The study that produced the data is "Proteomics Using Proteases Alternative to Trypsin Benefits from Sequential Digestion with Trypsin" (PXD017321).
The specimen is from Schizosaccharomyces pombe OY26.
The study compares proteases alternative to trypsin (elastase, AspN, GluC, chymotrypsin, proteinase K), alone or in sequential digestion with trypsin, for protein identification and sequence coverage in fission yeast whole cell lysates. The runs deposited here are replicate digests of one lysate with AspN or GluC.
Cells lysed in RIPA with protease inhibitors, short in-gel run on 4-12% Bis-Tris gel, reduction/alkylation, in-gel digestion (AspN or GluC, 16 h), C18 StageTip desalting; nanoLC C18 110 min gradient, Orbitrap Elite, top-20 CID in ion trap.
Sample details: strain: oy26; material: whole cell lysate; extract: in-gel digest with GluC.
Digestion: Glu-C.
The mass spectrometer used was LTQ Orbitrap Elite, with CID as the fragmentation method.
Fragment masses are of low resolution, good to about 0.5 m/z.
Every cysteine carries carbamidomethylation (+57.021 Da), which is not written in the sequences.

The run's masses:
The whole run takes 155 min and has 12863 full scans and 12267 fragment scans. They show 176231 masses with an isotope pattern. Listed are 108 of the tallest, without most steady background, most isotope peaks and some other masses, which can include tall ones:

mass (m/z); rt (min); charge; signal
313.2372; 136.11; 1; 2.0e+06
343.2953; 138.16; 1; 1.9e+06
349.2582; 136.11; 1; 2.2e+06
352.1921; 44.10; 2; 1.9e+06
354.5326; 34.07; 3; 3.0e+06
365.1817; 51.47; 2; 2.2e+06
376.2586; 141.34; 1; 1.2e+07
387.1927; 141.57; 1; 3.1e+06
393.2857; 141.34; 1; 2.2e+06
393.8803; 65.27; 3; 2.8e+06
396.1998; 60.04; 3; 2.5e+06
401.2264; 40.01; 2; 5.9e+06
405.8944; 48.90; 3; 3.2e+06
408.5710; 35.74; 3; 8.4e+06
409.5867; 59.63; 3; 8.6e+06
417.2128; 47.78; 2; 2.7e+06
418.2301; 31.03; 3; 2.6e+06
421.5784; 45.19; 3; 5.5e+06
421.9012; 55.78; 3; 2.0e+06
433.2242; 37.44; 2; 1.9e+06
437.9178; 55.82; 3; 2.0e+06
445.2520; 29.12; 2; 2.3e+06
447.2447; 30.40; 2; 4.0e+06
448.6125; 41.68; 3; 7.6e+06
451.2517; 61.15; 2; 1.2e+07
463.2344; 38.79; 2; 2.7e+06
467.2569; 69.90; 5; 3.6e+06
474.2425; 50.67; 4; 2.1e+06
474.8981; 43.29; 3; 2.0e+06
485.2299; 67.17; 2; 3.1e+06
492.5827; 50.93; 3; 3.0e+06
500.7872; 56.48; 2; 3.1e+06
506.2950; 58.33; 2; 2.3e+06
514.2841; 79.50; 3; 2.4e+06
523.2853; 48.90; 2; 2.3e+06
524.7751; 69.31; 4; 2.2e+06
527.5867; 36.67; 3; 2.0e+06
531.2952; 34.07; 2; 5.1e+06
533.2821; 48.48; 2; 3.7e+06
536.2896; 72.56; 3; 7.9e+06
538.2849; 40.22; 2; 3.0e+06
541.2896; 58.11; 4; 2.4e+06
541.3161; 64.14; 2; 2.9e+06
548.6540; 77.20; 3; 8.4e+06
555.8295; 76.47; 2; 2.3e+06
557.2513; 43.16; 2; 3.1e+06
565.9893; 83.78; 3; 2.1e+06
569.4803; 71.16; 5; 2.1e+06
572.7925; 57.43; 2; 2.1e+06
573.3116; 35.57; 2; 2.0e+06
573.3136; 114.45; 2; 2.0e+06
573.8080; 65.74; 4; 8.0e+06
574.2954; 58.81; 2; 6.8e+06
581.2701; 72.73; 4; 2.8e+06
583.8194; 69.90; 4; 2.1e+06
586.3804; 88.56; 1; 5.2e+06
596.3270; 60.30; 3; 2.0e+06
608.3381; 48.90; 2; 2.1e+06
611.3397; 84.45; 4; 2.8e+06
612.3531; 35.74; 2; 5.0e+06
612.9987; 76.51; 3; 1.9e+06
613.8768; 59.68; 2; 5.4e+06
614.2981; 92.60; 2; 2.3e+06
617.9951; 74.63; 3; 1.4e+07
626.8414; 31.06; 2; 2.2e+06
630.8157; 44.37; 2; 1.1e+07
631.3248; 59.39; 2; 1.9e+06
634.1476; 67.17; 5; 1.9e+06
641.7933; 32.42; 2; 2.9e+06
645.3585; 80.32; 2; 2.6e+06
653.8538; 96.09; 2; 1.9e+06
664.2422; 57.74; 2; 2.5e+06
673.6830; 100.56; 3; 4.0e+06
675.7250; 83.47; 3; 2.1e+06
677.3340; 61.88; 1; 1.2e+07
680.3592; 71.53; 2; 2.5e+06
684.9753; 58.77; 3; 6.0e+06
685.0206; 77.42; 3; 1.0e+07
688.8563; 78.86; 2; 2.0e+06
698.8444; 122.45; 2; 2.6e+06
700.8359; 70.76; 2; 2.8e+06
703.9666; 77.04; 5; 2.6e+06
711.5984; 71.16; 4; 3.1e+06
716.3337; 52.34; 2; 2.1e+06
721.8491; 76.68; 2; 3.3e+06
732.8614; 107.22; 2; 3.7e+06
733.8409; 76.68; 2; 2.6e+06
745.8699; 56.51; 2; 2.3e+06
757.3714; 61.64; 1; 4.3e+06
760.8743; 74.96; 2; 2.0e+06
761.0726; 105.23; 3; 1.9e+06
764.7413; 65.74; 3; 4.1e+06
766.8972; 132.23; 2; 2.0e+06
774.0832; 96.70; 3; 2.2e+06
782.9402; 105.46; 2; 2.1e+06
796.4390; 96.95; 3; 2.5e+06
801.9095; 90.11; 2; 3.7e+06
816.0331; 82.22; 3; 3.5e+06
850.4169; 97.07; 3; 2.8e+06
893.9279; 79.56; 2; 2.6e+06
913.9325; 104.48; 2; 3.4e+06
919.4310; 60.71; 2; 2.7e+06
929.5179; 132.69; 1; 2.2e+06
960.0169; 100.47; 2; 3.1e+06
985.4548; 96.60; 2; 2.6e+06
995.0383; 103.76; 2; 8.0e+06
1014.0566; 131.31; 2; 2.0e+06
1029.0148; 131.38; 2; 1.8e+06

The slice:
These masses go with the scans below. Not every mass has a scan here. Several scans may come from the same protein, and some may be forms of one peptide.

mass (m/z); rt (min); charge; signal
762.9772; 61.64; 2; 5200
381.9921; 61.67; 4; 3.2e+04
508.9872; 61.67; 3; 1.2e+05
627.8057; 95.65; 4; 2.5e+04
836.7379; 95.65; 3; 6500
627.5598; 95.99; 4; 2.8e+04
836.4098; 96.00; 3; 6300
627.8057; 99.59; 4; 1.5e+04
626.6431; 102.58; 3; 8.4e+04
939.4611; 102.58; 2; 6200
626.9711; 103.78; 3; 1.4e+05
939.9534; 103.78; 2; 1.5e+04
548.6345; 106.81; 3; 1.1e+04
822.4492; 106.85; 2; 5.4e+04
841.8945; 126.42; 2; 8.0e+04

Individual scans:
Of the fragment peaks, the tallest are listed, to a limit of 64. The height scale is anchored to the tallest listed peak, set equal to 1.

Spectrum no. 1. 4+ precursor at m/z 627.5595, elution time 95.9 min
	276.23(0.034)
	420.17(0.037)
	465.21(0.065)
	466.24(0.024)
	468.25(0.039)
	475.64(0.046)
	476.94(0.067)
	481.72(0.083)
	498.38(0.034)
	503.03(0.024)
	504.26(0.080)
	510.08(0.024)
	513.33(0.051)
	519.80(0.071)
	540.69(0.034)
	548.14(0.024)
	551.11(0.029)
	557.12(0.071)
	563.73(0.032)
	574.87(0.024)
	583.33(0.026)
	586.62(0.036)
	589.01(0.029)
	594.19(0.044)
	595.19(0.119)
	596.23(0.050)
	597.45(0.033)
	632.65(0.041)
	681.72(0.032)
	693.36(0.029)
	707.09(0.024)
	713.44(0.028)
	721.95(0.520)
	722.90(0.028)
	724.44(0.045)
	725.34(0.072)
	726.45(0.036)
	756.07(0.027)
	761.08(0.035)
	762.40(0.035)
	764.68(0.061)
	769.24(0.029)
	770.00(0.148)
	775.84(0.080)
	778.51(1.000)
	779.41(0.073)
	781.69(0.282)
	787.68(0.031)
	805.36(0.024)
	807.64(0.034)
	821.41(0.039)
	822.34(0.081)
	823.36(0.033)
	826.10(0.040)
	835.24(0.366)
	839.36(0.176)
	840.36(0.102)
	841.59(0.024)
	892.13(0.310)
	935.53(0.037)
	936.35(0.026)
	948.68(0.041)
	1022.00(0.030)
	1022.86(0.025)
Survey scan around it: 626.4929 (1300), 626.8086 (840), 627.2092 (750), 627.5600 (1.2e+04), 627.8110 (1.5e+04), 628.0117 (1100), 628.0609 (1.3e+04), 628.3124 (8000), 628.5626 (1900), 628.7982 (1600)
Fragment annotation: [(465.21, "y4"), (725.34, "y6 +LF"), (839.36, "y7 +N"), (721.95, "b14 2+"), (481.72, "b14 3+"), (778.51, "b15 2+ +L"), (835.24, "b16 2+ +I"), (892.13, "b17 2+ +N"), (781.69, "b22 3+"), (822.34, "y7-NH3"), (595.19, "b17 3+ or y5-NH3"), (466.24, "y4 M+1"), (726.45, "y6 M+1"), (823.36, "y7-NH3 M+1"), (840.36, "y7 M+1")]
Hits: {"TKGDVENHDSSTNGLINLFKNGF": "firm, 99%"}
Source protein: Glucose-6-phosphate isomerase (pgi1, P78917)

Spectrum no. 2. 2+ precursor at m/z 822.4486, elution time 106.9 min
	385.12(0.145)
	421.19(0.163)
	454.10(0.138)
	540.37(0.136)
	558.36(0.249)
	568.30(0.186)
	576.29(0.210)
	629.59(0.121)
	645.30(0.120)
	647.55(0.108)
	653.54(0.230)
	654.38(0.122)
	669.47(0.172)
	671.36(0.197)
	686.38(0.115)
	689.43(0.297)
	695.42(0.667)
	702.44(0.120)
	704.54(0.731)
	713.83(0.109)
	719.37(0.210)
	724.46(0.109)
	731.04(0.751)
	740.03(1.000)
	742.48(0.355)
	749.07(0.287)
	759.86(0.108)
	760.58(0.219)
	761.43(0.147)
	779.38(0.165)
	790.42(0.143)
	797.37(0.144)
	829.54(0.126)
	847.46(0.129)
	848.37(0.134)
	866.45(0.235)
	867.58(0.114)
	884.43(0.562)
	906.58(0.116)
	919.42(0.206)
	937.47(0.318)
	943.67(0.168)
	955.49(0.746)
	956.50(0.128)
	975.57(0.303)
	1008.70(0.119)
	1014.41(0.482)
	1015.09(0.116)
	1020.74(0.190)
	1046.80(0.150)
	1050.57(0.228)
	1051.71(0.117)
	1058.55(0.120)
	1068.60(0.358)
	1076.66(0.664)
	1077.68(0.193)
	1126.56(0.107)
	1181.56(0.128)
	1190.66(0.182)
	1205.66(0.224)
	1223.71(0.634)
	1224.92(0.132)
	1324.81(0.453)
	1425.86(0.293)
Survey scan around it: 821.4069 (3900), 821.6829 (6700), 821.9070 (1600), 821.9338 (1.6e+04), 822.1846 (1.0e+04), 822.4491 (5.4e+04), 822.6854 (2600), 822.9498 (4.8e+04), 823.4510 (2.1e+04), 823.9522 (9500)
Fragment annotation: [(421.19, "y4"), (568.30, "y5 +F"), (669.47, "y6 +T"), (797.37, "y7 +K"), (884.43, "y8 +S"), (955.49, "y9 +A"), (1068.60, "y10 +I"), (1181.56, "y11 +L"), (576.29, "b5"), (689.43, "b6 +I"), (760.58, "b7 +A"), (847.46, "b8 +S"), (975.57, "b9 +K"), (1076.66, "b10 +T"), (1223.71, "b11 +F"), (1324.81, "b12 +T"), (1425.86, "b13 +T"), (749.07, "b14 2+ +A"), (779.38, "y7-H2O"), (866.45, "y8-H2O"), (1050.57, "y10-H2O"), (558.36, "b5-H2O"), (671.36, "b6-H2O"), (742.48, "b7-H2O"), (829.54, "b8-H2O"), (1058.55, "b10-H2O"), (1205.66, "b11-H2O"), (867.58, "y8-H2O M+1"), (956.50, "y9 M+1"), (1051.71, "y10-H2O M+1"), (1077.68, "b10 M+1")]
Hits: {"TTLFLIASKTFTTAE": "firm, 99%"}
Source protein: Glucose-6-phosphate isomerase (pgi1, P78917)

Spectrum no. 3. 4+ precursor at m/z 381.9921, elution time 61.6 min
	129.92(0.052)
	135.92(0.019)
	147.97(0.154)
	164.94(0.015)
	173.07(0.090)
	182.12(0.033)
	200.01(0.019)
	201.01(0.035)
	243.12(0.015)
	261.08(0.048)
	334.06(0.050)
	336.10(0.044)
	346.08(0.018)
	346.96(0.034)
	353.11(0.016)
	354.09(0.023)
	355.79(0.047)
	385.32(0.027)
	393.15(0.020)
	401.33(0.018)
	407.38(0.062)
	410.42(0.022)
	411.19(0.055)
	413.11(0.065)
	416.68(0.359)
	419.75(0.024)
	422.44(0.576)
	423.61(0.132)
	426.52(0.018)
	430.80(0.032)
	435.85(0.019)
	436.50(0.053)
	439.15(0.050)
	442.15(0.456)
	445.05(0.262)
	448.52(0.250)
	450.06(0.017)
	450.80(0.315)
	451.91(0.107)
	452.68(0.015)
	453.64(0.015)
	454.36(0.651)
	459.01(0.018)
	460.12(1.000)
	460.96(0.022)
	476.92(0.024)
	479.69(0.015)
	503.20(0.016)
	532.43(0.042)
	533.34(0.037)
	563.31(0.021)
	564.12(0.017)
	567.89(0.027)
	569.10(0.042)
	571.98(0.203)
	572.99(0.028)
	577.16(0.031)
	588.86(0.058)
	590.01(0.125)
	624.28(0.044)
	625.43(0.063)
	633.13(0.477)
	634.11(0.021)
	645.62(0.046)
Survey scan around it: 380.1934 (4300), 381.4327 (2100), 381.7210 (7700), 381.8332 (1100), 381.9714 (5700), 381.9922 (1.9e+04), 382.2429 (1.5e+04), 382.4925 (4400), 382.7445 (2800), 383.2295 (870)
Fragment annotation: [(147.97, "y1 +E"), (261.08, "y2 +L"), (460.12, "y4 +AQ"), (476.92, "b9 2+"), (633.13, "b12 2+ +LAQ"), (422.44, "b12 3+"), (460.96, "y4 M+1")]
Hits: {"LGKKLAKNVLAQLE": "good, 90%"}
Source protein: Glucose-6-phosphate isomerase (pgi1, P78917)

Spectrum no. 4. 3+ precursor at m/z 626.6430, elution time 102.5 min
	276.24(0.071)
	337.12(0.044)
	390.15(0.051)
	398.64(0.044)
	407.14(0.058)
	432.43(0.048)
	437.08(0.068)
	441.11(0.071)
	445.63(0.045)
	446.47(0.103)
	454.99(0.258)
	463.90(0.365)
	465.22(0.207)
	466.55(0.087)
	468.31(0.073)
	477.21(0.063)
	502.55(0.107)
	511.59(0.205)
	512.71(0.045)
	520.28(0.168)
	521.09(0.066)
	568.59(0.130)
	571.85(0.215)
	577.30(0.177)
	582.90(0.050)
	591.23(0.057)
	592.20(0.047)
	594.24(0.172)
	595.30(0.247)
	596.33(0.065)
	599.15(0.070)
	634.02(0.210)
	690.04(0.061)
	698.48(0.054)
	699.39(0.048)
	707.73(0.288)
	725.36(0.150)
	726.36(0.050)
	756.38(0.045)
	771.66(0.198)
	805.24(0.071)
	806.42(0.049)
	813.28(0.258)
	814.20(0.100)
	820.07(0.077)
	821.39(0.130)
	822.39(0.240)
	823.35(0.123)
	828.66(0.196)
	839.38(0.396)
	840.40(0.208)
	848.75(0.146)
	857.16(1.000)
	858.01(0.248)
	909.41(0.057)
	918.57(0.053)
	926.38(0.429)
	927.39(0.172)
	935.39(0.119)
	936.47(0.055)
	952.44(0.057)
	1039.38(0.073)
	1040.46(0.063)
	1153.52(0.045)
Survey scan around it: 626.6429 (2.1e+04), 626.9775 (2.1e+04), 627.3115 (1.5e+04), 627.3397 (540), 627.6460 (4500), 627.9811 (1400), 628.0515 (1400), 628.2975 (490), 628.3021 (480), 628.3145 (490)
Compared with scan 1, the neutral mass is about 629.30 Da lighter. Recurring here: scan 1's y4, y6 and y7. Shifted by that mass, divided by the ion's charge: that scan's b14 2+ to 407.14 (b8 2+ here), b15 2+ to 463.90 (b9 2+ here), b16 2+ to 520.28 (b10 2+ here), b17 2+ to 577.30 (b11 2+ here), b22 3+ to 571.85 (b16 3+ here).
Fragment annotation: [(337.12, "y3 +NGF"), (465.22, "y4 +K"), (725.36, "y6 +LF"), (839.38, "y7 +N"), (952.44, "y8 +I"), (813.28, "b8"), (407.14, "b8 2+"), (926.38, "b9 +L"), (463.90, "b9 2+"), (1039.38, "b10 +I"), (520.28, "b10 2+"), (1153.52, "b11 +N"), (577.30, "b11 2+"), (634.02, "b12 2+ +L"), (707.73, "b13 2+ +F"), (771.66, "b14 2+ +K"), (828.66, "b15 2+ +N"), (857.16, "b16 2+ +G"), (571.85, "b16 3+"), (594.24, "y5-H2O"), (595.30, "y5-NH3"), (821.39, "y7-H2O"), (822.39, "y7-NH3"), (437.08, "b4-NH3"), (596.33, "y5-NH3 M+1"), (726.36, "y6 M+1"), (814.20, "b8 M+1"), (823.35, "y7-NH3 M+1"), (840.40, "y7 M+1"), (927.39, "b9 M+1")]
Hits: {"NHDSSTNGLINLFKNGF": "firm, 99%"}
Source protein: Glucose-6-phosphate isomerase (pgi1, P78917)

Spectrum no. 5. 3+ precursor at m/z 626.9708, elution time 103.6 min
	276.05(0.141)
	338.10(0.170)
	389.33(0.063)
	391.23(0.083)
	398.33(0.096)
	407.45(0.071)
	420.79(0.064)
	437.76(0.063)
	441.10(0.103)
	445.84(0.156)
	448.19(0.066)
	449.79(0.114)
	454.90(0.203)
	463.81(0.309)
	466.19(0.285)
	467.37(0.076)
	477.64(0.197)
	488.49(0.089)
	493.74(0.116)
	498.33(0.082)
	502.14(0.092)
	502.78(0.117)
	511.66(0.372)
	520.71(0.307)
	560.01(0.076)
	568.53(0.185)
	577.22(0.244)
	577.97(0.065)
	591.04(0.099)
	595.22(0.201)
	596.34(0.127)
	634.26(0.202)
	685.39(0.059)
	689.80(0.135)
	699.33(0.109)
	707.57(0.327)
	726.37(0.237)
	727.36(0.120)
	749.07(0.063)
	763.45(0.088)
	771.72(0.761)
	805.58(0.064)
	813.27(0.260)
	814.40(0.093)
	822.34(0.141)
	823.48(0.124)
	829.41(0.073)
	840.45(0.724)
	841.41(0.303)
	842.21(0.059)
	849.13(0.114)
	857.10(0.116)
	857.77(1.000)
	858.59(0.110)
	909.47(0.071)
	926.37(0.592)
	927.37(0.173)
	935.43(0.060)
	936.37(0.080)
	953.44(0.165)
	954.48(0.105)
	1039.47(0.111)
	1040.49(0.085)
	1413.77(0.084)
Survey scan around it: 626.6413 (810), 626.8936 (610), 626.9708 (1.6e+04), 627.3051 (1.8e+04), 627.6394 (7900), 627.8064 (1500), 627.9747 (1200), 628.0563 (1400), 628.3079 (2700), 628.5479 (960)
Against scan 4, the neutral mass is about 0.98 Da heavier. Recurring here: that scan's b9, b9 2+, b10, b10 2+, b11 2+, b12 2+, b13 2+ and b14 2+.
Fragment annotation: [(338.10, "y3 +N[+0.9840]GF"), (466.19, "y4 +K"), (726.37, "y6 +LF"), (840.45, "y7 +N"), (420.79, "y7 2+"), (953.44, "y8 +I"), (477.64, "y8 2+"), (813.27, "b8"), (407.45, "b8 2+"), (926.37, "b9 +L"), (463.81, "b9 2+"), (1039.47, "b10 +I"), (520.71, "b10 2+"), (577.22, "b11 2+ +N"), (634.26, "b12 2+ +L"), (1413.77, "b13 +F"), (707.57, "b13 2+"), (771.72, "b14 2+ +K"), (857.77, "b16 2+ +N[+0.9840]G"), (448.19, "y4-H2O"), (595.22, "y5-H2O"), (822.34, "y7-H2O"), (936.37, "y8-NH3"), (805.58, "y15-H2O 2+"), (398.33, "b8-H2O 2+"), (454.90, "b9-H2O 2+"), (511.66, "b10-H2O 2+ or b10-NH3 2+"), (467.37, "y4 M+1"), (727.36, "y6 M+1"), (841.41, "y7 M+1"), (927.37, "b9 M+1"), (954.48, "y8 M+1"), (1040.49, "b10 M+1")]
Hits: {"NHDSSTNGLINLFKN[+0.9840]GF": "good, 90%"}
Source protein: Glucose-6-phosphate isomerase (pgi1, P78917)

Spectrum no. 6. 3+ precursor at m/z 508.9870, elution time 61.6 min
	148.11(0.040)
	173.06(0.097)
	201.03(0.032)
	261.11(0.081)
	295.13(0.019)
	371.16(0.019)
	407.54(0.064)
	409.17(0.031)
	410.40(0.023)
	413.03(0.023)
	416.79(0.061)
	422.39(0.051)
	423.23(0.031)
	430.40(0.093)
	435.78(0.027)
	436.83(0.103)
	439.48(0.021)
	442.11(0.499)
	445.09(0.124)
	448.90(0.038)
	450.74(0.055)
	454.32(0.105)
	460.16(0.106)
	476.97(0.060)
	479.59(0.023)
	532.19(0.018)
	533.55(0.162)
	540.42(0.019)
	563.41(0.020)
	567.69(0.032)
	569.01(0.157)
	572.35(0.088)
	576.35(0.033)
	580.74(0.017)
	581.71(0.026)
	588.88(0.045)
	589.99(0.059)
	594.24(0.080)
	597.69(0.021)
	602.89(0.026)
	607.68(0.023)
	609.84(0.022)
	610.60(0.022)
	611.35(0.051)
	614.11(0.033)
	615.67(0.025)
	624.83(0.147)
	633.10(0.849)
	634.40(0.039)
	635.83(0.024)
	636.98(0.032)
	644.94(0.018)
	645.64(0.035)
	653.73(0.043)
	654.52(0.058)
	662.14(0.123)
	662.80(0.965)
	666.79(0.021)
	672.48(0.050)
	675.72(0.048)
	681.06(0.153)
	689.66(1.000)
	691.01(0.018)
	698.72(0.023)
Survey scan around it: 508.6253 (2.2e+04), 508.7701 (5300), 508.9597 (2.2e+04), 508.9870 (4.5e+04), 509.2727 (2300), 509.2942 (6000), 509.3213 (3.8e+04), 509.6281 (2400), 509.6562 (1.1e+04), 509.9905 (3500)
Same neutral mass as scan 3, in a different charge state and at about the same time. The peaks in common include scan 3's b12 2+, y1, y2 and y4.
Fragment annotation: [(148.11, "y1 +E"), (261.11, "y2 +L"), (460.16, "y4 +AQ"), (672.48, "y6 +VL"), (540.42, "b5"), (611.35, "b6 +A"), (533.55, "b10 2+"), (569.01, "b11 2+ +A"), (633.10, "b12 2+ +Q"), (689.66, "b13 2+ +L")]
Hits: {"LGKKLAKNVLAQLE": "firm, 99%"}
Source protein: Glucose-6-phosphate isomerase (pgi1, P78917)

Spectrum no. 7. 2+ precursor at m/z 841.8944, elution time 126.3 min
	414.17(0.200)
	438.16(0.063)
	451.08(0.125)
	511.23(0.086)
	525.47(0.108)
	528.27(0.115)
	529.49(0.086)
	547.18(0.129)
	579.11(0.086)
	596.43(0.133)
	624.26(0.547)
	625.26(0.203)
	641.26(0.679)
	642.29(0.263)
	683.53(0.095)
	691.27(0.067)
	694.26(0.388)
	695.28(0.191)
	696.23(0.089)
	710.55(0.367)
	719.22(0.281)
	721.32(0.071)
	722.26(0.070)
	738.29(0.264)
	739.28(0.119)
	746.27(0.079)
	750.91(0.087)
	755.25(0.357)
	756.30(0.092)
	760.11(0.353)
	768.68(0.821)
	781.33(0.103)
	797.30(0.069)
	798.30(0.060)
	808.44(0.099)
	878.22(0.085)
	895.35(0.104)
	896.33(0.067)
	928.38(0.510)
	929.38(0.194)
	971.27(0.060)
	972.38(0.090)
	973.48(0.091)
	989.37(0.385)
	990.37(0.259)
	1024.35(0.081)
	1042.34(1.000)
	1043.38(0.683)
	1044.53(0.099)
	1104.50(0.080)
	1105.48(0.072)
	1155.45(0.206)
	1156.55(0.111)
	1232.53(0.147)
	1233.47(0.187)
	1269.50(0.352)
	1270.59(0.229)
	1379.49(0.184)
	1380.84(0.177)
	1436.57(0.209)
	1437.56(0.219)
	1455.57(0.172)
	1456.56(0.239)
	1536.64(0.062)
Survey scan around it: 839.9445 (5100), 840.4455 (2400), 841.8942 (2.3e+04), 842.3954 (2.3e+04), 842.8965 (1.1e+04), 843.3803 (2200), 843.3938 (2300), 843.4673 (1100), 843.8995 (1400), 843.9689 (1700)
Fragment annotation: [(451.08, "y4"), (579.11, "y5 +Q"), (694.26, "y6 +D"), (928.38, "y8 +SF"), (1042.34, "y9 +N"), (1155.45, "y10 +I"), (1269.50, "y11 +N"), (1455.57, "y12 +W"), (414.17, "b4"), (528.27, "b5 +N"), (641.26, "b6 +I"), (755.25, "b7 +N"), (989.37, "b9 +SF"), (1104.50, "b10 +D"), (1232.53, "b11 +Q"), (1379.49, "b12 +F"), (1436.57, "b13 +G"), (1024.35, "y9-H2O"), (1437.56, "y12-H2O"), (1536.64, "y13-H2O"), (511.23, "b5-NH3"), (624.26, "b6-NH3"), (738.29, "b7-NH3"), (971.27, "b9-H2O"), (972.38, "b9-NH3"), (625.26, "b6-NH3 M+1"), (642.29, "b6 M+1"), (695.28, "y6 M+1"), (739.28, "b7-NH3 M+1"), (756.30, "b7 M+1"), (929.38, "y8 M+1"), (990.37, "b9 M+1"), (1043.38, "y9 M+1"), (1156.55, "y10 M+1"), (1270.59, "y11 M+1")]
Hits: {"GAVWNINSFDQFGVE": "firm, 99%"}
Source protein: Glucose-6-phosphate isomerase (pgi1, P78917)

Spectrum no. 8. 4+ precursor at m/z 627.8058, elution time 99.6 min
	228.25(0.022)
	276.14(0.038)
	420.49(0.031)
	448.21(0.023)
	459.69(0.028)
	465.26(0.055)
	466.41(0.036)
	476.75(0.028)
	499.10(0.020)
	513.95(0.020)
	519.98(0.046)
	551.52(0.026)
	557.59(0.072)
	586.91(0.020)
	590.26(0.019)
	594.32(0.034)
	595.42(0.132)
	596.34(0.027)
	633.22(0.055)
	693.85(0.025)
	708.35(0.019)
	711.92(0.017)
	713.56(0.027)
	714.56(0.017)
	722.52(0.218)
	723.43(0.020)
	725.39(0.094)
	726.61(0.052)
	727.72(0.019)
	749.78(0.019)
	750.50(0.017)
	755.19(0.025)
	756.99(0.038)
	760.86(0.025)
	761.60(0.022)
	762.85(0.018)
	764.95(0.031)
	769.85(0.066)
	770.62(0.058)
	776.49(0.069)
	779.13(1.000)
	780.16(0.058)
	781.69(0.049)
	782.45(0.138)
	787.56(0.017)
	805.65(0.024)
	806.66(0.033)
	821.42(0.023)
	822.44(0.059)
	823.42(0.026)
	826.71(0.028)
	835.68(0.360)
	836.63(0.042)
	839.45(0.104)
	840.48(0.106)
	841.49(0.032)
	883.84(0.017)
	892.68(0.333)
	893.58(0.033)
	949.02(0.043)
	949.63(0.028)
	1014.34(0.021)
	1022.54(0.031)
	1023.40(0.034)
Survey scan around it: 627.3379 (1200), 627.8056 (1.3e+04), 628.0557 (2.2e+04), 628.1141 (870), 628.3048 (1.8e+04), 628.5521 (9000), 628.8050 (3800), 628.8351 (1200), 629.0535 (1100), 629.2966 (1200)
Compared with scan 1, the neutral mass is about 0.99 Da heavier. Recurring here: that scan's b16 2+, y4, y6 and y7.
Fragment annotation: [(465.26, "y4"), (725.39, "y6 +LF"), (839.45, "y7 +N"), (693.85, "b13 2+"), (722.52, "b14 2+ +G"), (779.13, "b15 2+ +L"), (835.68, "b16 2+ +I"), (892.68, "b17 2+ +N"), (949.02, "b18 2+ +L"), (1022.54, "b19 2+ +F"), (594.32, "y5-H2O"), (821.42, "y7-H2O"), (822.44, "y7-NH3"), (595.42, "b17 3+ or y5-NH3"), (823.42, "y7-NH3 M+1")]
Hits: {"TKGDVENHDSSTN[+0.9840]GLINLFKNGF": "fair, 80%", "TKGDVEN[+0.9840]HDSSTNGLINLFKNGF": "speculative, 15%"}
The fragments leave the site open.
Source protein: Glucose-6-phosphate isomerase (pgi1, P78917)

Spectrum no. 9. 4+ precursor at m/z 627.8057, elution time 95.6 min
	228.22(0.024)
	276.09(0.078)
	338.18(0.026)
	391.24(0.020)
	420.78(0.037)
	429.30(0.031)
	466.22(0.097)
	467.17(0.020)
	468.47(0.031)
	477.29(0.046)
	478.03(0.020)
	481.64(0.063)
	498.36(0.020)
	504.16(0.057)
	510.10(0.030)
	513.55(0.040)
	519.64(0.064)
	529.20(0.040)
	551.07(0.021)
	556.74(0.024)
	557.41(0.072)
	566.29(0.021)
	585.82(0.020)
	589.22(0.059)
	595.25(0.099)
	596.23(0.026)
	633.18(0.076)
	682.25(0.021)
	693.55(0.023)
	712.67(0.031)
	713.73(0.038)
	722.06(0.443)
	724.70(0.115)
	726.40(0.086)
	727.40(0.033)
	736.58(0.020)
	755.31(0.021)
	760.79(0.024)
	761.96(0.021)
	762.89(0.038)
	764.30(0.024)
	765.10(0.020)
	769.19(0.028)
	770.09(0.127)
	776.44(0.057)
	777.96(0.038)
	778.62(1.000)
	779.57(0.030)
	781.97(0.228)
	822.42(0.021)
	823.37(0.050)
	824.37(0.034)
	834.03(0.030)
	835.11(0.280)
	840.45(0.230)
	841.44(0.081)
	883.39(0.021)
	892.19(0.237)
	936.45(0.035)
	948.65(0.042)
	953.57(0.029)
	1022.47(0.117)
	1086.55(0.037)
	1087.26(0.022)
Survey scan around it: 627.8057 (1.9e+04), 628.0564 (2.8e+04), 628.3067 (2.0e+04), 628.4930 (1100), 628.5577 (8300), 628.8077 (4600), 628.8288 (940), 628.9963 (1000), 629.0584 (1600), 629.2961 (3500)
Against scan 1, the neutral mass is about 0.98 Da heavier. Shared peaks include scan 1's b14 2+, b15 2+, b16 2+, b17 2+ and b22 3+.
Fragment annotation: [(338.18, "y3 +N[+0.9840]GF"), (466.22, "y4 +K"), (726.40, "y6 +LF"), (840.45, "y7 +N"), (953.57, "y8 +I"), (585.82, "b11 2+"), (693.55, "b13 2+ +TN"), (722.06, "b14 2+ +G"), (778.62, "b15 2+ +L"), (835.11, "b16 2+ +I"), (892.19, "b17 2+ +N"), (948.65, "b18 2+ +L"), (1022.47, "b19 2+ +F"), (724.70, "b20 3+ +K"), (781.97, "b22 3+ +N[+0.9840]G"), (822.42, "y7-H2O"), (595.25, "y5-H2O or b17 3+"), (467.17, "y4 M+1"), (841.44, "y7 M+1")]
Hits: {"TKGDVENHDSSTNGLINLFKN[+0.9840]GF": "good, 90%"}
Source protein: Glucose-6-phosphate isomerase (pgi1, P78917)

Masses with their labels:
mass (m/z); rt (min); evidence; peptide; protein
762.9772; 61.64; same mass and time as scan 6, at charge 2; LGKKLAKNVLAQLE; pgi1
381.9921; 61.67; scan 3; LGKKLAKNVLAQLE; pgi1
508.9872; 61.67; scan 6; LGKKLAKNVLAQLE; pgi1
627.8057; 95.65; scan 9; TKGDVENHDSSTNGLINLFKN[+0.9840]GF; pgi1
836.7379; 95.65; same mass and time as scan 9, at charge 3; TKGDVENHDSSTNGLINLFKN[+0.9840]GF; pgi1
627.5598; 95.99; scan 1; TKGDVENHDSSTNGLINLFKNGF; pgi1
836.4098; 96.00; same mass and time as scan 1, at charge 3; TKGDVENHDSSTNGLINLFKNGF; pgi1
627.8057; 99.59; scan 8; TKGDVENHDSSTN[+0.9840]GLINLFKNGF (site uncertain); pgi1
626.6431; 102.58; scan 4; NHDSSTNGLINLFKNGF; pgi1
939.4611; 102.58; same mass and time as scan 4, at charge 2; NHDSSTNGLINLFKNGF; pgi1
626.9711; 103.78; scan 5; NHDSSTNGLINLFKN[+0.9840]GF; pgi1
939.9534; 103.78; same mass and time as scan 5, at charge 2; NHDSSTNGLINLFKN[+0.9840]GF; pgi1
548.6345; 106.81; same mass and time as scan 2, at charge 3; TTLFLIASKTFTTAE; pgi1
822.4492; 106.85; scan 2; TTLFLIASKTFTTAE; pgi1
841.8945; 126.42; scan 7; GAVWNINSFDQFGVE; pgi1

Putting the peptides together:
- Scans 1, 2, 3, 4, 5, 6, 7, 8 and 9: 5 peptides of Glucose-6-phosphate isomerase (pgi1, P78917). These scans cover residues 208-222 and 499-550 of its 550 residues.